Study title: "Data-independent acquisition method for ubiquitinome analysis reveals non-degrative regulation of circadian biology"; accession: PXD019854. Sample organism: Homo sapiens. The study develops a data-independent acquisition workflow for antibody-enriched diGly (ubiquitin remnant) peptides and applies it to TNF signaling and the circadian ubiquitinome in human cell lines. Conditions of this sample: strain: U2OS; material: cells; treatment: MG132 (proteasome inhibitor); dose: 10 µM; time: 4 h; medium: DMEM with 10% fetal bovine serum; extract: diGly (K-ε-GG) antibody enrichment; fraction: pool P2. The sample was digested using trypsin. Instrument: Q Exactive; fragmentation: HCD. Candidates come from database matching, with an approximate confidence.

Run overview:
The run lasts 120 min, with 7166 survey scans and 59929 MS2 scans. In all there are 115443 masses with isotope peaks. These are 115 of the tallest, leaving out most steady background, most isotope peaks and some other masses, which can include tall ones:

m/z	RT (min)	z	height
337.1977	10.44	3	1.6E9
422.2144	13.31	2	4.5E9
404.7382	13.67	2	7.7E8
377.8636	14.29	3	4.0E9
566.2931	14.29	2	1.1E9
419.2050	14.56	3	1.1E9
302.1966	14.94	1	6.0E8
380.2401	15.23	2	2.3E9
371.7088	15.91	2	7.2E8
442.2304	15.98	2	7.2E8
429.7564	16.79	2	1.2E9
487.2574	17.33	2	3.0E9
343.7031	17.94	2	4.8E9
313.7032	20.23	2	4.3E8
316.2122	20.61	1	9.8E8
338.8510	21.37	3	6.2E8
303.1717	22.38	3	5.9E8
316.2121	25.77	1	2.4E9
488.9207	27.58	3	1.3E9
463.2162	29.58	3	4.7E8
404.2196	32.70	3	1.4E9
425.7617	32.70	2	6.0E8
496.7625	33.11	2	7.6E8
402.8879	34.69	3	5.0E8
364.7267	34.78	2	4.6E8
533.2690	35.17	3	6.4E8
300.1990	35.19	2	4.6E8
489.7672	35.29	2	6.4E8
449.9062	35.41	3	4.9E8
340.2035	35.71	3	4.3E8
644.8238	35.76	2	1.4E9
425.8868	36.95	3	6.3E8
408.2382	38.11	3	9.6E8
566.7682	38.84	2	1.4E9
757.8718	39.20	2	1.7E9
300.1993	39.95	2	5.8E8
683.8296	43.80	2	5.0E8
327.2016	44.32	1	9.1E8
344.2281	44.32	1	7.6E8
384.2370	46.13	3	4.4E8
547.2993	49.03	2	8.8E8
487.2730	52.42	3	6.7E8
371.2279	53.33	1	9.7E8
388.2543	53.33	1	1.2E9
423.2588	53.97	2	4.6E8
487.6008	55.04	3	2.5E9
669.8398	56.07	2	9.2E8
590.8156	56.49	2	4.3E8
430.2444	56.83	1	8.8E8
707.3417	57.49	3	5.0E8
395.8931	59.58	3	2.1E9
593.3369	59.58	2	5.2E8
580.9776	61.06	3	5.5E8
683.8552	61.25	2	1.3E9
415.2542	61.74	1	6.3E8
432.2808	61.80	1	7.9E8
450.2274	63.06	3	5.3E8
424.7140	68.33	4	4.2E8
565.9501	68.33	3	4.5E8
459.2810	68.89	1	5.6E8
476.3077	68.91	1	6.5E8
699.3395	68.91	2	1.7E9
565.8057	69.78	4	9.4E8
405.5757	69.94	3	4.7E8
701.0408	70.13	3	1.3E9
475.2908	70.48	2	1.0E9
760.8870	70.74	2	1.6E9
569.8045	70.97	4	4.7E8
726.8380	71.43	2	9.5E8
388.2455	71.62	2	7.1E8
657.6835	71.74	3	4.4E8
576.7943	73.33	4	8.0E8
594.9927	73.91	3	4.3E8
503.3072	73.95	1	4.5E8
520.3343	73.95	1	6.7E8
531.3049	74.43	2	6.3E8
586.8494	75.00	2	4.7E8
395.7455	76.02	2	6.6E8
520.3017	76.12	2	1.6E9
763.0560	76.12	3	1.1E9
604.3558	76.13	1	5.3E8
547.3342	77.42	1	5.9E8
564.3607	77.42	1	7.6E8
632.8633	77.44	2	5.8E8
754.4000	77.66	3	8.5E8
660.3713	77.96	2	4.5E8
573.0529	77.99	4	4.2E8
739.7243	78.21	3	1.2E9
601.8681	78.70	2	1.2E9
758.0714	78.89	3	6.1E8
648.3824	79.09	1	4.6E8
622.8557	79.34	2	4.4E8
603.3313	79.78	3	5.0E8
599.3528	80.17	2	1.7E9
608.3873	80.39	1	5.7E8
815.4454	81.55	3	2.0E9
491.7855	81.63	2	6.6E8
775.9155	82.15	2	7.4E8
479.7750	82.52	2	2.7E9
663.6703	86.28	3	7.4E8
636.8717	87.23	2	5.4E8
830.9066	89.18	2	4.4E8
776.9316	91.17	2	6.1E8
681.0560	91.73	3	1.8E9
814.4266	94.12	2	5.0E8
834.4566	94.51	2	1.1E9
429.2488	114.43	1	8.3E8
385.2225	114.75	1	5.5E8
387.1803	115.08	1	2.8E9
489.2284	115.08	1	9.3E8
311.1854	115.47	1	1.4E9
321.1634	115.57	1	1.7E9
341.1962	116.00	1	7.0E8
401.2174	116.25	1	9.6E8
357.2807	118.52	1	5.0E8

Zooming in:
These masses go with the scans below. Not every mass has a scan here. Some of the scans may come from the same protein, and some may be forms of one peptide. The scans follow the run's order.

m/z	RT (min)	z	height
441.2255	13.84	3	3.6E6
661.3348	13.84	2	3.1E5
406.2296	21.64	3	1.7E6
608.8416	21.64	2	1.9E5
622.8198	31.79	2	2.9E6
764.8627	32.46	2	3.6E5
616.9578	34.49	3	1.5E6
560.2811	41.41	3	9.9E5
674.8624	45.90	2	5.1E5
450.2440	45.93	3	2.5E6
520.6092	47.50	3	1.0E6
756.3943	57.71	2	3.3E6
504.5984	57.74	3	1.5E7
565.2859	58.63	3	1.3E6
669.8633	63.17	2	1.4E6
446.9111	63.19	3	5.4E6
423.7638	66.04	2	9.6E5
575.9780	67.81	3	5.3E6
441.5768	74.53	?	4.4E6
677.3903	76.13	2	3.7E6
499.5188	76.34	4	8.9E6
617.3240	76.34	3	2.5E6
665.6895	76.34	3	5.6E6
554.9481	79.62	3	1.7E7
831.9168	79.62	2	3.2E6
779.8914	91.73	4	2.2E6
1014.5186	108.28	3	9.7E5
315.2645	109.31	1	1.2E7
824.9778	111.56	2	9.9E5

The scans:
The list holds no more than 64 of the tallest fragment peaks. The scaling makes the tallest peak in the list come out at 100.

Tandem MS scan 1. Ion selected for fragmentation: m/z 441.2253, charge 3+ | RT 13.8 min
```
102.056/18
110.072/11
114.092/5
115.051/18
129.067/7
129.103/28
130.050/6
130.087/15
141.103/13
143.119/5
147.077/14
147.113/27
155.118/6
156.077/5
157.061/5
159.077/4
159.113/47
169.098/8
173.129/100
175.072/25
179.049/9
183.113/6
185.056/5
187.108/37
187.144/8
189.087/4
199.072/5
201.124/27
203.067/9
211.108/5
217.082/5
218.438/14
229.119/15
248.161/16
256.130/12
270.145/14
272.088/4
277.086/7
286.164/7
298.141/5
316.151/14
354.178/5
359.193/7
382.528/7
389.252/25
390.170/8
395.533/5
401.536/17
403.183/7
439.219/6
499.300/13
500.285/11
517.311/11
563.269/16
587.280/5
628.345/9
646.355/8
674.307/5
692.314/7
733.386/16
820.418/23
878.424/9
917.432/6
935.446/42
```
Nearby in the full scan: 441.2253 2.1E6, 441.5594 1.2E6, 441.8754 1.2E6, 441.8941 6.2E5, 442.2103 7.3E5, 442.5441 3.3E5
Assignments: y1 147.11, y2 389.25, y3 517.31, y4 646.36, y5 733.39, y6 820.42, y7 935.45, b2 187.11, y1-18 129.10, y1-17 130.09, y3-18 499.30, y3-17 500.29, y4-18 628.35, y7-18 917.43, b2-18 169.10, b3-18 256.13, a2 159.11, internal SID-18 298.14, internal SID 316.15, internal SSID 403.18, internal SEQK(gg) 587.28, immonium E 102.06
Top candidate: VSSIDSSEQK(gg)K, firm, 99%
From: Rho GTPase-activating protein 12 (ARHGAP12, Q8IWW6)

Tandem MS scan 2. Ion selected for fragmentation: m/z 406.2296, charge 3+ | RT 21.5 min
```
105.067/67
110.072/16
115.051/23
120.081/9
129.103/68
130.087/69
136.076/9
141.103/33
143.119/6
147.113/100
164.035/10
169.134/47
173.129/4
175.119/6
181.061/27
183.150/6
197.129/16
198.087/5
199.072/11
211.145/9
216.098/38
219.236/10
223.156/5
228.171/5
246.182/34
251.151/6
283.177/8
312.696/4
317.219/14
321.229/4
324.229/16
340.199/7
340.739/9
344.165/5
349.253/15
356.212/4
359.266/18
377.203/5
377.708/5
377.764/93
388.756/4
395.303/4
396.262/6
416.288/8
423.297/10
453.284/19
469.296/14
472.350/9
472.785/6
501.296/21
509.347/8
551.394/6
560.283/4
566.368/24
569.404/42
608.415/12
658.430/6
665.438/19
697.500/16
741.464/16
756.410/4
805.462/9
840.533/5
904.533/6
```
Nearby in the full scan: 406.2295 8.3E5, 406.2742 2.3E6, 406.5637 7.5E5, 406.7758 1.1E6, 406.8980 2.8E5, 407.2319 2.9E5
Assignments: y1 147.11, y2 246.18, y3 317.22, y4 416.29, y5 658.43, y6 805.46, y7 904.53, y8^2+ 501.30, b2 216.10, y1-18 129.10, y1-17 130.09, y2-18 228.17, y6-64 741.46, y7-64 840.53, y8-64^2+ 469.30, b2-18 198.09, b2-17 199.07, internal PVM(ox) 344.17, internal PVM(ox)K(gg)VA 756.41
Top candidate: SQPVM(ox)K(gg)VAVK, firm, 99%
From: Platelet-derived growth factor receptor alpha (PDGFRA, P16234)

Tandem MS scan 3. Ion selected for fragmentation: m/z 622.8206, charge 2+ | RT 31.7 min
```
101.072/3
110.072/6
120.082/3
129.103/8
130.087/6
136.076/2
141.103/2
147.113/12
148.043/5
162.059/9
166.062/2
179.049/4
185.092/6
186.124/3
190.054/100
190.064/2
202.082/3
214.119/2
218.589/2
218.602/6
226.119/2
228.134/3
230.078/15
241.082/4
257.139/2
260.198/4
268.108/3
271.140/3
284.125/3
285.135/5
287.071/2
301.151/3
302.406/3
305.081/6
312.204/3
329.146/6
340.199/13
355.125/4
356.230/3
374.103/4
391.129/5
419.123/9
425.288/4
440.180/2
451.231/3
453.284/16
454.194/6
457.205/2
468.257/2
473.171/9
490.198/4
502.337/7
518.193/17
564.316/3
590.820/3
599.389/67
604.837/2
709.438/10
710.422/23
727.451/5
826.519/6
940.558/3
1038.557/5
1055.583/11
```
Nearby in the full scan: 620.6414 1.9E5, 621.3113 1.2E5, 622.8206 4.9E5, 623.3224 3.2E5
Assignments: y1 147.11, y2 260.20, y3 502.34, y4 599.39, y5 727.45, y6 826.52, y7 940.56, y8 1055.58, b1 190.05, b2 305.08, b3 419.12, b4 518.19, y1-18 129.10, y1-17 130.09, y5-17 710.42, y8-17 1038.56, b2-64 241.08, b2-18 287.07, b3-64 355.13, b4-64 454.19, a1 162.06, a3 391.13, a4 490.20, parent-64^2+ 590.82, internal NV-28 186.12, internal DN-28 202.08, internal NV 214.12, internal QP 226.12, internal VQ 228.13, internal DN 230.08, internal PK(gg)-28 312.20, internal DNV 329.15, internal PK(gg) 340.20, internal K(gg)I 356.23, internal PK(gg)I 453.28, internal DNVQ 457.21, internal QPK(gg) 468.26, immonium Q 101.07
Top candidate: (ac)-M(ox)DNVQPK(gg)IK, firm, 99%
From: Chemokine-like factor (CKLF, Q9UBR5)

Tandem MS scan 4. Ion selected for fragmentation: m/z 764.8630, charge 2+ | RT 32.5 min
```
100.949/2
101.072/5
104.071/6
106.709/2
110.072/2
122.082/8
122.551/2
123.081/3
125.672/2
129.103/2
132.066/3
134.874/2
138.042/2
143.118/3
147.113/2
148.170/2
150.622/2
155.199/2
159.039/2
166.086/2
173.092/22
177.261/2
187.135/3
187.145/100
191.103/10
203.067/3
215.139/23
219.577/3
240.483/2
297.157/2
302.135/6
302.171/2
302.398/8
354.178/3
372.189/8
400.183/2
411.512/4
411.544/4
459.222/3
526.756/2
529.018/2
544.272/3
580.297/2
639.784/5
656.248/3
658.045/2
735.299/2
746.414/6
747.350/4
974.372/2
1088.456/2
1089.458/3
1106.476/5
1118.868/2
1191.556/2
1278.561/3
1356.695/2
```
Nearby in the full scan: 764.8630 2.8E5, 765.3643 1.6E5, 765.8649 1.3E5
Assignments: nothing assigned
Top candidate: unidentified

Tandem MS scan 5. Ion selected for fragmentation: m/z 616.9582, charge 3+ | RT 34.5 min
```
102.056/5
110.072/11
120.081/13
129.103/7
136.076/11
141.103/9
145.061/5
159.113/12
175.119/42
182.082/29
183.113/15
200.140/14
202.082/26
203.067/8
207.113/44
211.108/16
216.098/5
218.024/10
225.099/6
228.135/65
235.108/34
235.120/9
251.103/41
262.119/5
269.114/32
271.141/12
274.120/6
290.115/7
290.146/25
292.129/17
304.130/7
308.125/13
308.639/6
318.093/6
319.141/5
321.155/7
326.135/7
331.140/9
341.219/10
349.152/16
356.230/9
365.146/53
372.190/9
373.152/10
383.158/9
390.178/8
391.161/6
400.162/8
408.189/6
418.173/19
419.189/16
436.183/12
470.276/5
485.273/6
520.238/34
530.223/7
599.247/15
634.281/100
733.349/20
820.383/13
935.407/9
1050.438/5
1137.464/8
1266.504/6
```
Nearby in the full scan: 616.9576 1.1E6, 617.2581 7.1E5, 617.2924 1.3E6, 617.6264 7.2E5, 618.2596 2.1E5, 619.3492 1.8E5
Assignments: y1 175.12, y2 290.15, y3 419.19, y4 520.24, y5 634.28, y6 733.35, y7 820.38, y8 935.41, y9 1050.44, y10 1137.46, y11 1266.50, b2 228.14, b3 341.22, y5-18^2+ 308.64, b2-17 211.11, a2 200.14, internal SDD 318.09, internal NLK(gg) 470.28, internal LK(gg)E 485.27, immonium E 102.06
Top candidate: LNLK(gg)ESDDSVNTEDR, firm, 99%
From: Interleukin-31 receptor subunit alpha (IL31RA, Q8NI17)

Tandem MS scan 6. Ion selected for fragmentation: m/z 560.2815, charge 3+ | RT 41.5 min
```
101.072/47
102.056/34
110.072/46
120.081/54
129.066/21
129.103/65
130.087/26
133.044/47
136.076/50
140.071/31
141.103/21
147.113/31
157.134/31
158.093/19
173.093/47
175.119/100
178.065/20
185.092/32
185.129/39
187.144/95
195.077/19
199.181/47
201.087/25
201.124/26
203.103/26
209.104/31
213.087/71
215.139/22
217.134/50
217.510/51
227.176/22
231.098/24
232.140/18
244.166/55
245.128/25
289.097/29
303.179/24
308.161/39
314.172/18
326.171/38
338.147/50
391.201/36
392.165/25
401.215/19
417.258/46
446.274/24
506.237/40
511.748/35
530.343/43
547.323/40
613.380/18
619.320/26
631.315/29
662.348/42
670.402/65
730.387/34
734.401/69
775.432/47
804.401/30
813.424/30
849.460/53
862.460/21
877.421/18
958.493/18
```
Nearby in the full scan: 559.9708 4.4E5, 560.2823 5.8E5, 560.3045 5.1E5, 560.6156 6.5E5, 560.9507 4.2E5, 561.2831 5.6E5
Assignments: y1 175.12, y2 417.26, y3 530.34, y5 734.40, y6 862.46, y7^2+ 511.75, b2 231.10, y1-17 158.09, y4-64 613.38, y5-64 670.40, y7-64 958.49, b2-18 213.09, b3-18 326.17, a1 102.06, a2 203.10, internal LAE 314.17, immonium Q 101.07, immonium C(cam) 133.04
Top candidate: ETILAEC(cam)QGM(ox)IK(gg)R, firm, 99%
From: Cullin-5 (CUL5, Q93034)

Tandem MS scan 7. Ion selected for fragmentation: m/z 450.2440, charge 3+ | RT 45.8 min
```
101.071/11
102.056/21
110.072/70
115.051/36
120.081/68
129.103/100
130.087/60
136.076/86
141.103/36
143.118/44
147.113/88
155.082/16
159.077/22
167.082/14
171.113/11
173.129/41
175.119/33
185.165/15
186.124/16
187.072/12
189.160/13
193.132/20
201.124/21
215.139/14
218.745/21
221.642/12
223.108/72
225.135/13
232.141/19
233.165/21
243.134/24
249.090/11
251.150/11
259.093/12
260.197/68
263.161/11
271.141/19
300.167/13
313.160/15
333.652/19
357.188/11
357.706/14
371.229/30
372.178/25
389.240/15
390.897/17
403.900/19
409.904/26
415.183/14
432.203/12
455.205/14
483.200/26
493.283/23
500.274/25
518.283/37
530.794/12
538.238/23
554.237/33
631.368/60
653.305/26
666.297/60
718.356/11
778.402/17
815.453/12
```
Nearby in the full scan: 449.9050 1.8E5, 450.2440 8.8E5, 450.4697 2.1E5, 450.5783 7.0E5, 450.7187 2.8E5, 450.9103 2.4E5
Assignments: y1 147.11, y2 260.20, y3 389.24, y4 518.28, y5 631.37, y6 778.40, b2 300.17, b3 357.19, b6 718.36, y1-18 129.10, y1-17 130.09, y3-18 371.23, y4-18 500.27, y7-64 815.45, internal LEE 372.18, immonium E 102.06
Top candidate: GK(gg)GITM(ox)LEEIK, firm, 99%
From: Platelet-derived growth factor receptor alpha (PDGFRA, P16234)

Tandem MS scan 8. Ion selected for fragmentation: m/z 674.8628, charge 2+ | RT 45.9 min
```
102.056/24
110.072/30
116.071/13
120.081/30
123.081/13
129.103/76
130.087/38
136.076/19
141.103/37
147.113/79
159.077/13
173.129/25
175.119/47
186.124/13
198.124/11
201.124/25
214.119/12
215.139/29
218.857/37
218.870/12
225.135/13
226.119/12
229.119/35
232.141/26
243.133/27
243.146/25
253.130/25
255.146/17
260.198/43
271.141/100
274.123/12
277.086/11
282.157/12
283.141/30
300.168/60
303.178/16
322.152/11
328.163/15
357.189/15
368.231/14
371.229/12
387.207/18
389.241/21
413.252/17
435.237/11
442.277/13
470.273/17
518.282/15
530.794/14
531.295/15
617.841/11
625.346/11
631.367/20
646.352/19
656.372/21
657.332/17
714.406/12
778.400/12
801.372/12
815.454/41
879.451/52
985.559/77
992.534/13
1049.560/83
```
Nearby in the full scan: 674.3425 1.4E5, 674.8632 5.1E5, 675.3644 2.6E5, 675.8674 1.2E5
The same neutral mass as scan 7, at another charge and at about the same time. Shared peaks include scan 7's b2, b3, y1, y2, y3, y4, y5 and y6.
Assignments: y1 147.11, y2 260.20, y3 389.24, y4 518.28, y5 631.37, y6 778.40, y7 879.45, y8 992.53, y9 1049.56, y10^2+ 646.35, b2 300.17, b3 357.19, b4 470.27, y1-18 129.10, y1-17 130.09, y3-18 371.23, y6-64 714.41, y7-64 815.45, y9-64 985.56, b2-18 282.16, b2-17 283.14, a4 442.28, internal K(gg)GI 413.25, immonium E 102.06
Top candidate: GK(gg)GITM(ox)LEEIK, firm, 99%
From: Platelet-derived growth factor receptor alpha (PDGFRA, P16234)

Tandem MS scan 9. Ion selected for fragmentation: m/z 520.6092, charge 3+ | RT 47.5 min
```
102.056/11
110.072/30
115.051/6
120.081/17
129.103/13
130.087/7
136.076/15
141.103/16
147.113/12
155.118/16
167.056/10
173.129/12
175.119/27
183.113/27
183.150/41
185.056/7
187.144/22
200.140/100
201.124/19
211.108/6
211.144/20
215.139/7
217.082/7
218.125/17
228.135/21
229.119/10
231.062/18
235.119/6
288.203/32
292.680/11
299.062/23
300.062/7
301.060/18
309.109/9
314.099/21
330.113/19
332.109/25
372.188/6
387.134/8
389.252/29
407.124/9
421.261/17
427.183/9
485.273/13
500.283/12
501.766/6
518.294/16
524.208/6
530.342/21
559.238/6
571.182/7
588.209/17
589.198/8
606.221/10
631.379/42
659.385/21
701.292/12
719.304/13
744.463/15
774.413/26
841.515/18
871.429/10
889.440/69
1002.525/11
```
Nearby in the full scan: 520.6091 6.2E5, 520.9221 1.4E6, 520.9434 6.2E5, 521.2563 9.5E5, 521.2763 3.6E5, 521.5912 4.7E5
Assignments: y1 147.11, y2 389.25, y3 518.29, y4 631.38, y5 744.46, y6 841.52, y6^2+ 421.26, b6 606.22, b7 719.30, y1-18 129.10, y1-17 130.09, y3-18 500.28, b3-17 330.11, b4-17 387.13, b6-18 588.21, b6-17 589.20, b7-18 701.29, internal M(ox)GSD 407.12, internal IEK(gg) 485.27, immonium E 102.06
Top candidate: QAM(ox)GSDLPIIEK(gg)K, firm, 99%
From: Phosphatidylinositide phosphatase SAC2 (INPP5F, Q9Y2H2)

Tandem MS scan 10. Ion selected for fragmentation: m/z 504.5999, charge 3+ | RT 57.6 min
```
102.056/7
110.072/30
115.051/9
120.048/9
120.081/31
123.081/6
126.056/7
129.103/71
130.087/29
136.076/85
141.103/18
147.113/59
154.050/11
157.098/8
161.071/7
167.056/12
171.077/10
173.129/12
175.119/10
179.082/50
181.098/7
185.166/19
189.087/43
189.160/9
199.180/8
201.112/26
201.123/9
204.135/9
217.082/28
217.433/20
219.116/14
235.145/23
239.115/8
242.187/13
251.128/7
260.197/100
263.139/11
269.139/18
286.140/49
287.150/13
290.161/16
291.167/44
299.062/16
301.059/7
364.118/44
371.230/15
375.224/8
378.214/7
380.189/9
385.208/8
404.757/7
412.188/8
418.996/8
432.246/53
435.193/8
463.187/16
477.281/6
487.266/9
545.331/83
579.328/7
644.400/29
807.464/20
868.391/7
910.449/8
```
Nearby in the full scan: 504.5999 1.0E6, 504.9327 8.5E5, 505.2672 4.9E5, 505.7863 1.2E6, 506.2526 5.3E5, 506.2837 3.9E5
Assignments: y1 147.11, y2 260.20, y3 375.22, y4 432.25, y5 545.33, y6 644.40, y7 807.46, b2 217.08, b3 364.12, b4 463.19, b6 868.39, y1-18 129.10, y1-17 130.09, y2-18 242.19, a2 189.09, a4 435.19, internal YV-28 235.15, internal YV 263.14, internal IGD 286.14, internal VIGD 385.21, immonium E 102.06, immonium Y 136.08
Top candidate: SEM(ox)VK(gg)YVIGDLK, firm, 99%
From: Melanoma-associated antigen F1 (MAGEF1, Q9HAY2)

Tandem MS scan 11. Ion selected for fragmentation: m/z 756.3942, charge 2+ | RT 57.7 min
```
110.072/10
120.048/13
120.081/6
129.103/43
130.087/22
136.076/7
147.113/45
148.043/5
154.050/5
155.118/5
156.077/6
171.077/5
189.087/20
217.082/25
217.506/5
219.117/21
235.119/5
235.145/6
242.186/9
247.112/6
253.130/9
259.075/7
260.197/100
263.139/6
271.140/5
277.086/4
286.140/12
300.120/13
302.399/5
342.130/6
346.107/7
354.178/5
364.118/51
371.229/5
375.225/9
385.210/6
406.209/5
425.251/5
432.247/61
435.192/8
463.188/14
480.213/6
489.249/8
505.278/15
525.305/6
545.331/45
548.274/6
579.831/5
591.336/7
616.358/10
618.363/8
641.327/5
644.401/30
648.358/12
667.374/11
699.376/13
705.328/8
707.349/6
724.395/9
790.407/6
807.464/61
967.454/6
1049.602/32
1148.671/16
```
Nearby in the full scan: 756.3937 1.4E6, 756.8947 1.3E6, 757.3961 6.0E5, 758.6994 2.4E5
Same neutral mass as scan 10, at another charge and at about the same time. Recurring here: scan 10's b4, y1, y2, y3, y4, y5, y6 and y7.
Assignments: y1 147.11, y2 260.20, y3 375.23, y4 432.25, y5 545.33, y6 644.40, y7 807.46, y8 1049.60, y8^2+ 525.31, y9 1148.67, y10^2+ 648.36, b2 217.08, b3 364.12, b4 463.19, b5 705.33, b7 967.45, y1-18 129.10, y1-17 130.09, y2-18 242.19, y10-64^2+ 616.36, b3-64 300.12, b3-18 346.11, b5-64 641.33, a2 189.09, a4 435.19, parent-64^2+ 724.40, internal M(ox)V-28 219.12, internal YV-28 235.15, internal M(ox)V 247.11, internal EM(ox)-18 259.08, internal YV 263.14, internal EM(ox) 277.09, internal IGD 286.14, internal VIGD 385.21, internal K(gg)Y 406.21, internal M(ox)VK(gg) 489.25, internal VK(gg)Y 505.28, internal K(gg)YVI 618.36, immonium Y 136.08
Top candidate: SEM(ox)VK(gg)YVIGDLK, firm, 99%
From: Melanoma-associated antigen F1 (MAGEF1, Q9HAY2)

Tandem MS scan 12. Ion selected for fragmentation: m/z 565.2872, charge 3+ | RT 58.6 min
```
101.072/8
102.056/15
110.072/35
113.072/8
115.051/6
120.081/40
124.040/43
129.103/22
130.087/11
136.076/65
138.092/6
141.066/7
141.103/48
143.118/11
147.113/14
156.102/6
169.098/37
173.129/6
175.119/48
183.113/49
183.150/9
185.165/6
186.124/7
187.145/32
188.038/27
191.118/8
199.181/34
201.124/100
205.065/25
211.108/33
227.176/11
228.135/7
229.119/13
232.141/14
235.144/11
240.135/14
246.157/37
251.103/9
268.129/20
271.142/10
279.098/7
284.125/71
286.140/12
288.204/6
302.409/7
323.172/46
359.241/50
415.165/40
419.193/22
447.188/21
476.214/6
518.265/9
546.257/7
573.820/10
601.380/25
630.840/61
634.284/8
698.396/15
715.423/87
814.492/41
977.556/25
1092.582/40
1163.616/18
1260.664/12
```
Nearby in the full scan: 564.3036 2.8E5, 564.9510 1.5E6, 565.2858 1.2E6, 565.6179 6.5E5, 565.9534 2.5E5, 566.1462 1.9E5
Assignments: y1 175.12, y2 246.16, y3 359.24, y4 601.38, y5 715.42, y6 814.49, y7 977.56, y8 1092.58, y9 1163.62, y10 1260.66, y10^2+ 630.84, b2 229.12, b3 286.14, y5-17 698.40, b2-18 211.11, b3-18 268.13, b4-18 415.17, a1 102.06, a2 201.12, internal PA-28 141.10, internal PA 169.10, internal GM(ox) 205.07, internal DY-28 251.10, internal DY 279.10, internal PAD 284.13, internal PADY 447.19, internal PADYV 546.26, immonium Y 136.08
Top candidate: EVGM(ox)PADYVNK(gg)LAR isolated at M+1, firm, 99%
From: Cullin-5 (CUL5, Q93034)

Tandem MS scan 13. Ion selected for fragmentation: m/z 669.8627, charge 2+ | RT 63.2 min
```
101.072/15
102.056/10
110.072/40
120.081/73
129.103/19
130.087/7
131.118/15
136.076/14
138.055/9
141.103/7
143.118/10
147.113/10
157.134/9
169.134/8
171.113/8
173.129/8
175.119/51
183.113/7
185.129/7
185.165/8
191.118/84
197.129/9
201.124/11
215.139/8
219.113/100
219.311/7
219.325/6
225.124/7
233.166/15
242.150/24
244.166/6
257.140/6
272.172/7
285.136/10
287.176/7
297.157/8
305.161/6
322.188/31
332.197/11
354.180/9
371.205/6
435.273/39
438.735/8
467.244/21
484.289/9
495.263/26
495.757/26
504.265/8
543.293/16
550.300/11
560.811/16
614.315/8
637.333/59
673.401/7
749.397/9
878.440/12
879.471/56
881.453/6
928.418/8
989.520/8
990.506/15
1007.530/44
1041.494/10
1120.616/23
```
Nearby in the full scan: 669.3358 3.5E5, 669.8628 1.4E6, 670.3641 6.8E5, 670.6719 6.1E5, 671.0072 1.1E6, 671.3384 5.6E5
Assignments: y1 175.12, y2 322.19, y3 435.27, y4 550.30, y5 637.33, y6 879.47, y7 1007.53, y7^2+ 504.27, y8 1120.62, y8^2+ 560.81, b2 219.11, b3 332.20, y2-17 305.16, y7-18 989.52, y7-17 990.51, y7-18^2+ 495.26, y7-17^2+ 495.76, a2 191.12, internal IQ 242.15, internal QK(gg) 371.21, internal IQK(gg) 484.29, immonium Q 101.07, immonium F 120.08
Top candidate: AFIQK(gg)SDLFR, firm, 99%
From: Zinc finger protein 484 (ZNF484, Q5JVG2)

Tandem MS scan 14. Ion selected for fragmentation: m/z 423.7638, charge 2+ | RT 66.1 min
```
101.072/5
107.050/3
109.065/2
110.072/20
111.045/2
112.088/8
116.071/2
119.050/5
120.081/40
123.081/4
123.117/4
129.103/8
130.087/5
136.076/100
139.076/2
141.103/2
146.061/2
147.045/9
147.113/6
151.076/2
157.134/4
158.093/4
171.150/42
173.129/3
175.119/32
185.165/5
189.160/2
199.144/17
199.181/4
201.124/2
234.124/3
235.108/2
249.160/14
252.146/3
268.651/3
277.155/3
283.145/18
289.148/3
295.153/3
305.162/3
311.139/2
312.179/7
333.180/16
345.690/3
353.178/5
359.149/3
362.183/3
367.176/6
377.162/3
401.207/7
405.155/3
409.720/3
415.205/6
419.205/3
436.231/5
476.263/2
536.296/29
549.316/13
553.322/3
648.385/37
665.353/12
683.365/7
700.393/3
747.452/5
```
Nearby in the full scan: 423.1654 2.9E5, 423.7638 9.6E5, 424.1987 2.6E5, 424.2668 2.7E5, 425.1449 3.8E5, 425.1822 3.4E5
Assignments: y1 175.12, y3 436.23, y4 549.32, y5 648.39, y6 747.45, b2 199.14, y1-17 158.09, y2-17 305.16, y3-17 419.21, a2 171.15, immonium R-17 112.09, immonium F 120.08
Top candidate: VVVLNFR, good, 90%
From: Procollagen C-endopeptidase enhancer 2 (PCOLCE2, Q9UKZ9)

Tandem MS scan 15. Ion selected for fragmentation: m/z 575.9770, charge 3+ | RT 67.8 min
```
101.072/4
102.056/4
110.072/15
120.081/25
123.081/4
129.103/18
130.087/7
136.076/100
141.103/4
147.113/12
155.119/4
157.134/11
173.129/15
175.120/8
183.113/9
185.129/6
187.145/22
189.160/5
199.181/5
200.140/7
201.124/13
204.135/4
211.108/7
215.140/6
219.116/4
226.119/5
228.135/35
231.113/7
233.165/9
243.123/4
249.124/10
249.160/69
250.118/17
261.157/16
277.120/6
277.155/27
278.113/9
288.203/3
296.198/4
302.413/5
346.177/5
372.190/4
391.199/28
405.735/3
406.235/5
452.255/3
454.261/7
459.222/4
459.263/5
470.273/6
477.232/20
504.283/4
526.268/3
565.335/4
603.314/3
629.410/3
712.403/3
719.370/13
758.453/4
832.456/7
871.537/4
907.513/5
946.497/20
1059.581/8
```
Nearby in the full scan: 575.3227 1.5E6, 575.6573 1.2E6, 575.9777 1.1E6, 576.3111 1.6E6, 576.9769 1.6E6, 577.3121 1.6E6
Assignments: y1 147.11, y2 261.16, y4 477.23, y5 719.37, y6 832.46, y7 946.50, y8 1059.58, b2 277.16, b4 504.28, y1-18 129.10, y1-17 130.09, y3-18 372.19, y4-18 459.22, y9-17^2+ 603.31, a2 249.16, internal LN-28 200.14, internal LN 228.14, internal NY-28 250.12, internal NY 278.11, internal YLN 391.20, internal NLK(gg) 470.27, immonium E 102.06, immonium Y 136.08
Top candidate: IYLNYINLK(gg)SENK, firm, 99%
From: Beta-alanine-activating enzyme (AASDH, Q4L235)

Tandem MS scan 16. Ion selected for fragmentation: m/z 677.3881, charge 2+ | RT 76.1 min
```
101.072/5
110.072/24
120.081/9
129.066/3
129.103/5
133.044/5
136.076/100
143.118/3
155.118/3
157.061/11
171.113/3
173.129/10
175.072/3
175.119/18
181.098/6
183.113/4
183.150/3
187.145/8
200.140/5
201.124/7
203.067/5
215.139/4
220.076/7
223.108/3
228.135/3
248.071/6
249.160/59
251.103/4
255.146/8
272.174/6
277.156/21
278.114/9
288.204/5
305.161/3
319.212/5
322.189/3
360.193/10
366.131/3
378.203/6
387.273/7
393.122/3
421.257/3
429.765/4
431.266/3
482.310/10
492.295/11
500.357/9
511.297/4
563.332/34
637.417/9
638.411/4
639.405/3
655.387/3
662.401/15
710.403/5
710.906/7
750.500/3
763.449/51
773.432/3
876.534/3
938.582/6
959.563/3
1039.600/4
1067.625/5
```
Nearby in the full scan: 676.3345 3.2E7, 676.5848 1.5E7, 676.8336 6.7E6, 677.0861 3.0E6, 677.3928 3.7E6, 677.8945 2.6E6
Assignments: nothing assigned
Top candidate: none found

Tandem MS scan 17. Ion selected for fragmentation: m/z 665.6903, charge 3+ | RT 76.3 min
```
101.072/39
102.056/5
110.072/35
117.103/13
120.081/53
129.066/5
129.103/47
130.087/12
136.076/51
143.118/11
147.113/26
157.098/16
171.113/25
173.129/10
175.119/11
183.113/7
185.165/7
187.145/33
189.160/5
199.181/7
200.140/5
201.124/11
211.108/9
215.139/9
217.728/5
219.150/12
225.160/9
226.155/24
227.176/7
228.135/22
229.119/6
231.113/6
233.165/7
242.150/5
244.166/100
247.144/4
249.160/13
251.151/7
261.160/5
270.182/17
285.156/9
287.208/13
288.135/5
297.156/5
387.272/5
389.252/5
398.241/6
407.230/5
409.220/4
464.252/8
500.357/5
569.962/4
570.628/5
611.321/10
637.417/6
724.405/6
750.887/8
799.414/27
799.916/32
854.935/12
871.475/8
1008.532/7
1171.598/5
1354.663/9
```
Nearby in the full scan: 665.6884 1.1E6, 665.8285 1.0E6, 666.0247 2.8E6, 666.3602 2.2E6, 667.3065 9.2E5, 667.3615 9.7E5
Assignments: y1 147.11, y2 244.17, y3 407.23, y4 464.25, y5 611.32, y6 724.41, y7 871.48, y8 1008.53, y9 1171.60, y11^2+ 750.89, y12^2+ 799.41, b2 171.11, b3 270.18, b4 398.24, y1-18 129.10, y1-17 130.09, y2-18 226.16, y13-17^2+ 854.94, a2 143.12, internal GV 157.10, internal VQ-28 200.14, internal VQ 228.14, internal FL-28 233.17, internal FL 261.16, internal GVQ 285.16, immonium Q 101.07, immonium H 110.07, immonium F 120.08, immonium Y 136.08, y12^2+ 13C 799.92
Top candidate: LGVQPSK(gg)YHFLFGYPK, firm, 99%
From: Melanoma-associated antigen F1 (MAGEF1, Q9HAY2)

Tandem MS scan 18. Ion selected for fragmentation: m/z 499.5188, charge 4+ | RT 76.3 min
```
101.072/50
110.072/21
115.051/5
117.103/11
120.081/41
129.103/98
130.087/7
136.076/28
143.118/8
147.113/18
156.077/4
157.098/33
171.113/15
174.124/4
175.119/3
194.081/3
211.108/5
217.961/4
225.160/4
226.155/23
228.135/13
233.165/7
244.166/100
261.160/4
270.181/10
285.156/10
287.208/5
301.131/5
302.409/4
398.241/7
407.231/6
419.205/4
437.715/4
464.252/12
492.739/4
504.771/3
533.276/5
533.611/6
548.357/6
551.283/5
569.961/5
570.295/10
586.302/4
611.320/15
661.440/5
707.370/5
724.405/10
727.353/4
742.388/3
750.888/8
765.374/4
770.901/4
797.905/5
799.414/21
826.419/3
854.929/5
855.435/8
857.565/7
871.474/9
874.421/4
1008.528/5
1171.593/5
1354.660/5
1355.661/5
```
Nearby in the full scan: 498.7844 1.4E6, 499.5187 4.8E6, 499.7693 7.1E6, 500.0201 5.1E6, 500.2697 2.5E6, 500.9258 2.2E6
The same neutral mass as scan 17, in a different charge state and at about the same time. Shared peaks include scan 17's y4, y5, y6, y7, y8, y9, y11^2+ and y12^2+.
Assignments: y1 147.11, y2 244.17, y3 407.23, y4 464.25, y5 611.32, y6 724.41, y7 871.47, y8 1008.53, y8^2+ 504.77, y9 1171.59, y9^2+ 586.30, y10^2+ 707.37, y11^2+ 750.89, y12^2+ 799.41, y12^3+ 533.28, b2 171.11, b3 270.18, b4 398.24, y1-18 129.10, y1-17 130.09, y2-18 226.16, y13-17^2+ 854.93, a2 143.12, internal GV 157.10, internal VQ 228.14, internal FL-28 233.17, internal FL 261.16, internal GVQ 285.16, internal YH 301.13, internal PSK(gg)YH 727.35, internal PSK(gg)YHF 874.42, immonium Q 101.07, immonium H 110.07, immonium F 120.08, immonium Y 136.08, y12^3+ 13C 533.61, y13-17^2+ 13C 855.44
Top candidate: LGVQPSK(gg)YHFLFGYPK, firm, 99%
From: Melanoma-associated antigen F1 (MAGEF1, Q9HAY2)

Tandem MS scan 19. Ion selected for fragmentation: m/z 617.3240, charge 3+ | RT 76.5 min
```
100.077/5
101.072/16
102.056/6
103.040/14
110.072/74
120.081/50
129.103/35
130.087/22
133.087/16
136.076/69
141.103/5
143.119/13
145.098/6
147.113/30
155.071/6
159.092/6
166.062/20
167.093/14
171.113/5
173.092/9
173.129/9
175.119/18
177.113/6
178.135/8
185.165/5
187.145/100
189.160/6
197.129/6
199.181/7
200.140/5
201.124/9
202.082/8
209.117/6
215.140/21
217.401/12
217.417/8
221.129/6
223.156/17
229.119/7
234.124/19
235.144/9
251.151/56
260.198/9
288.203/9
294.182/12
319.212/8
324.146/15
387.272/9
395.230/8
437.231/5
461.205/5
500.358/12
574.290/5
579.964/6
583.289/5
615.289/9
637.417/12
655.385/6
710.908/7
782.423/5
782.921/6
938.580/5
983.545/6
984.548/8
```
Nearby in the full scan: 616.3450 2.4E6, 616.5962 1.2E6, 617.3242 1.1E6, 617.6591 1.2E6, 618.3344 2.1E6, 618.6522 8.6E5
Assignments: y1 147.11, y2 294.18, y3 395.23, b2 251.15, b3 437.23, b4 574.29, b10^2+ 615.29, y1-18 129.10, y1-17 130.09, a2 223.16, internal HWH 461.21, immonium H 110.07, immonium F 120.08, immonium W 159.09
Top candidate: LHWHHLM(ox)SNGIITFK, good, 90%
From: Cullin-5 (CUL5, Q93034)

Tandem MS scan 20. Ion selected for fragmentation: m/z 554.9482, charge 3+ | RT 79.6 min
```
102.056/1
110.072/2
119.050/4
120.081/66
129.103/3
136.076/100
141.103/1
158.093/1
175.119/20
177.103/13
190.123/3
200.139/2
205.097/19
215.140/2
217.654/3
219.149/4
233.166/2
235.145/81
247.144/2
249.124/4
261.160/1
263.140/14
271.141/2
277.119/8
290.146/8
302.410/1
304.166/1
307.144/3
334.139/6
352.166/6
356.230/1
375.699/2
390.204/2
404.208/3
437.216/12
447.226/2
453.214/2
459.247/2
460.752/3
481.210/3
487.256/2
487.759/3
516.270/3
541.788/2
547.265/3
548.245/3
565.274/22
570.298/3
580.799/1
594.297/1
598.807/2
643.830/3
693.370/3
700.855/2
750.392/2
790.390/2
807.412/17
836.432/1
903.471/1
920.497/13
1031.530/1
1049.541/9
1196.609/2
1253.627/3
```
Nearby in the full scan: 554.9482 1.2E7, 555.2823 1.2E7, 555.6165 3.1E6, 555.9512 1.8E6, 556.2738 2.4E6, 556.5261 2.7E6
Assignments: y1 175.12, y2 290.15, y3 437.22, y4 565.27, y5 807.41, y5^2+ 404.21, y6 920.50, y6^2+ 460.75, y7 1049.54, y8 1196.61, y8^2+ 598.81, y9 1253.63, y10^2+ 700.86, y11^2+ 750.39, b2 263.14, y1-17 158.09, y4-18 547.27, y4-17 548.25, y5-17 790.39, y6-17 903.47, y7-18 1031.53, y7-18^2+ 516.27, a2 235.15, internal FG-28 177.10, internal FG 205.10, internal VF-28 219.15, internal VF 247.14, internal FE-28 249.12, internal FE 277.12, internal VFG 304.17, internal GFE 334.14, internal FGF 352.17, internal LK(gg) 356.23, internal FEL 390.20, internal GFEL 447.23, internal FGFE 481.21, immonium E 102.06, immonium F 120.08, immonium Y 136.08
Top candidate: YVFGFELK(gg)QFDR, firm, 99%
From: Melanoma-associated antigen F1 (MAGEF1, Q9HAY2)

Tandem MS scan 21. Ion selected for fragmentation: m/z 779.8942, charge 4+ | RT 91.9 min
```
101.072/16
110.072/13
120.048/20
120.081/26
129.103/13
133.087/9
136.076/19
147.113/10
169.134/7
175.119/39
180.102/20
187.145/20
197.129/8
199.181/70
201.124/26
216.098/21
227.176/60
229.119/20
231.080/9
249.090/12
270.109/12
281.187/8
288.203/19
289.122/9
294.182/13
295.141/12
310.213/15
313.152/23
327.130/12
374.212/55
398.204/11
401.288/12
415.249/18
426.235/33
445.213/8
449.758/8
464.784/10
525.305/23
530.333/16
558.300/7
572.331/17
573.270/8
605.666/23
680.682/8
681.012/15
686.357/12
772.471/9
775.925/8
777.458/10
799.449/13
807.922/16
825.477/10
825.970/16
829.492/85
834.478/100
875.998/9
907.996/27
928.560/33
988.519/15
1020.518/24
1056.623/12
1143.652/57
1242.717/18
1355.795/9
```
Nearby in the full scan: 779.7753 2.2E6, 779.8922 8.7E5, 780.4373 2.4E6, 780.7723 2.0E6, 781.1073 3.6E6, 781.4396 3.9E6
Assignments: y1 147.11, y2 294.18, y3^2+ 197.13, y13^2+ 807.92, y18^2+ 1020.52, y18^3+ 680.68, b2 229.12, y1-18 129.10, y13-64^2+ 775.93, y18-64^2+ 988.52, a2 201.12, immonium H 110.07, immonium F 120.08, y18^3+ 13C 681.01
Top candidate: VEGSFPVTM(ox)LPGDGVGPELM(ox)HAVK(gg)EVFK, tentative, 60%
From: Isocitrate dehydrogenase [NAD] subunit beta, mitochondrial (IDH3B, O43837), if the peptide is right

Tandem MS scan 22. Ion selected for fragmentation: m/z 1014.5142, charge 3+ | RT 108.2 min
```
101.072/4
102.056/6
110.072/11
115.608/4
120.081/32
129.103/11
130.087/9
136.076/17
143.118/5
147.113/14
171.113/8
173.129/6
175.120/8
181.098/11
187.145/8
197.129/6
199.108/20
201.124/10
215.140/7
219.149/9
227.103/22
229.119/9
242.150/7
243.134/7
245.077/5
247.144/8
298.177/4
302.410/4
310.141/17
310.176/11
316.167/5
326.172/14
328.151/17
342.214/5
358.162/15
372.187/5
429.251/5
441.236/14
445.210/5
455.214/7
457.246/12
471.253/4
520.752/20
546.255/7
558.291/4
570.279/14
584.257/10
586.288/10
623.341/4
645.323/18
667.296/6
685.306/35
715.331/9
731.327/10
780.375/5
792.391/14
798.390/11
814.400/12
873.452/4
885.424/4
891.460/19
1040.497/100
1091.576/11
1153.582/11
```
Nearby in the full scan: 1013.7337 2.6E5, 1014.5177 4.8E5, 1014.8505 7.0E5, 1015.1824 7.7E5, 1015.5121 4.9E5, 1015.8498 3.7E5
Assignments: y1 147.11, y2 310.18, y3 457.25, y4 586.29, y5 715.33, y6 814.40, y8 1040.50, y8^2+ 520.75, y9 1153.58, b4 546.26, b5 645.32, b6 792.39, b7 891.46, b9 1091.58, y1-18 129.10, y1-17 130.09, b7-18 873.45, internal PT-28 171.11, internal SL-28 173.13, internal PT-18 181.10, internal PT 199.11, internal SL 201.12, internal EL-28 215.14, internal VF-28 219.15, internal PE 227.10, internal DL 229.12, internal EL 243.13, internal ED 245.08, internal VF 247.14, internal SLP 298.18, internal PTE-18 310.14, internal PEV 326.17, internal PTE 328.15, internal K(gg)V 342.21, internal LED 358.16, internal EK(gg) 372.19, internal LPTE 441.24, internal PEVE 455.21, internal SEK(gg)V 558.29, internal PTELE 570.28, internal PEVEE 584.26, internal PTELED 685.31, internal PEVEEF 731.33, immonium E 102.06, immonium F 120.08, immonium Y 136.08
Top candidate: SSEK(gg)VFVSLPTELEDLIPEVEEFYK, firm, 99%
From: Cullin-5 (CUL5, Q93034)

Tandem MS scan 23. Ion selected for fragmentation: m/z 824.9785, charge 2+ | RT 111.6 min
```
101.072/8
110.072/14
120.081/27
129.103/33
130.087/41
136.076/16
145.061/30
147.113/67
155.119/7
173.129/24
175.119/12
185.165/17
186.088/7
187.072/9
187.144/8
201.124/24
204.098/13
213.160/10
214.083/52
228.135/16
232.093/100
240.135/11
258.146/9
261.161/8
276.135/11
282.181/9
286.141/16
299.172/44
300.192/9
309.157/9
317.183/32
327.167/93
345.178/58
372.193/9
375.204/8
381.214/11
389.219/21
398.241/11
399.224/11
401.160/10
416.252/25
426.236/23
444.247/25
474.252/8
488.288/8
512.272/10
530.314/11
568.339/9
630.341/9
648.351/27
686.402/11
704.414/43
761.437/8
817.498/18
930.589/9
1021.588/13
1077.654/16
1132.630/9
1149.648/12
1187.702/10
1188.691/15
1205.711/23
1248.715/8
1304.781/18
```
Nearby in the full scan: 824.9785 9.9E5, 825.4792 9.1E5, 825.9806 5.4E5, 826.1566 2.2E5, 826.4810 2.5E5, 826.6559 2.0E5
Assignments: nothing assigned
Top candidate: no reliable match

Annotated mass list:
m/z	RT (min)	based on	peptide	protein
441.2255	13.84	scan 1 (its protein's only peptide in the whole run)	VSSIDSSEQK(gg)K	ARHGAP12 (rests on one peptide)
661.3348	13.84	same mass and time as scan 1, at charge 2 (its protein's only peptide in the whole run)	VSSIDSSEQK(gg)K	ARHGAP12 (rests on one peptide)
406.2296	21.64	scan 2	SQPVM(ox)K(gg)VAVK	PDGFRA
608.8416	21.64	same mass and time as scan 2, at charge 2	SQPVM(ox)K(gg)VAVK	PDGFRA
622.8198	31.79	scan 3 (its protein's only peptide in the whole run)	(ac)-M(ox)DNVQPK(gg)IK	CKLF (rests on one peptide)
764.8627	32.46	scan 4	unlabelled	-
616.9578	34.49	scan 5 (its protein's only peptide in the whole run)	LNLK(gg)ESDDSVNTEDR	IL31RA (rests on one peptide)
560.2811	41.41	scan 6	ETILAEC(cam)QGM(ox)IK(gg)R	CUL5
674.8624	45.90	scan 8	GK(gg)GITM(ox)LEEIK	PDGFRA
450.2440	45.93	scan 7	GK(gg)GITM(ox)LEEIK	PDGFRA
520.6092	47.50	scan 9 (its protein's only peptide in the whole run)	QAM(ox)GSDLPIIEK(gg)K	INPP5F (rests on one peptide)
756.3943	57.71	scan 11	SEM(ox)VK(gg)YVIGDLK	MAGEF1
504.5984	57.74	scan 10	SEM(ox)VK(gg)YVIGDLK	MAGEF1
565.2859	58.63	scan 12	EVGM(ox)PADYVNK(gg)LAR isolated at M+1	CUL5
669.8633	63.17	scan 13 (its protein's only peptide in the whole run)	AFIQK(gg)SDLFR	ZNF484 (rests on one peptide)
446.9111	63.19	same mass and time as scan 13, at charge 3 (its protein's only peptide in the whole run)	AFIQK(gg)SDLFR	ZNF484 (rests on one peptide)
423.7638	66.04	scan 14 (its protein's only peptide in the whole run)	VVVLNFR	PCOLCE2 (rests on one peptide)
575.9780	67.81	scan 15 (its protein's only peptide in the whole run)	IYLNYINLK(gg)SENK	AASDH (rests on one peptide)
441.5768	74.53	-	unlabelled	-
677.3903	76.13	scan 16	unlabelled	-
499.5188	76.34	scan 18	LGVQPSK(gg)YHFLFGYPK	MAGEF1
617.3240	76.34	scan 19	LHWHHLM(ox)SNGIITFK	CUL5
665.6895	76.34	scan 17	LGVQPSK(gg)YHFLFGYPK	MAGEF1
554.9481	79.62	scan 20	YVFGFELK(gg)QFDR	MAGEF1
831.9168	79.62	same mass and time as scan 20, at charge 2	YVFGFELK(gg)QFDR	MAGEF1
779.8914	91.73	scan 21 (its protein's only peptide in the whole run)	VEGSFPVTM(ox)LPGDGVGPELM(ox)HAVK(gg)EVFK (uncertain)	IDH3B, if the peptide is right (rests on one peptide)
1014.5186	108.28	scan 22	SSEK(gg)VFVSLPTELEDLIPEVEEFYK	CUL5
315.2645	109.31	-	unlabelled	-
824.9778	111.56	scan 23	unlabelled	-

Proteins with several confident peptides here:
- Scans 2, 7 and 8: 2 peptides of Platelet-derived growth factor receptor alpha (PDGFRA, P16234). These scans cover residues 255-265 and 618-627 of its 1089 residues.
- Scans 6, 12, 19 and 22: 4 peptides of Cullin-5 (CUL5, Q93034). These scans cover residues 275-287, 482-495, 539-563 and 571-585 of its 780 residues.
- Scans 10, 11, 17, 18 and 20: 3 peptides of Melanoma-associated antigen F1 (MAGEF1, Q9HAY2). These scans cover residues 100-111, 127-138 and 196-211 of its 307 residues.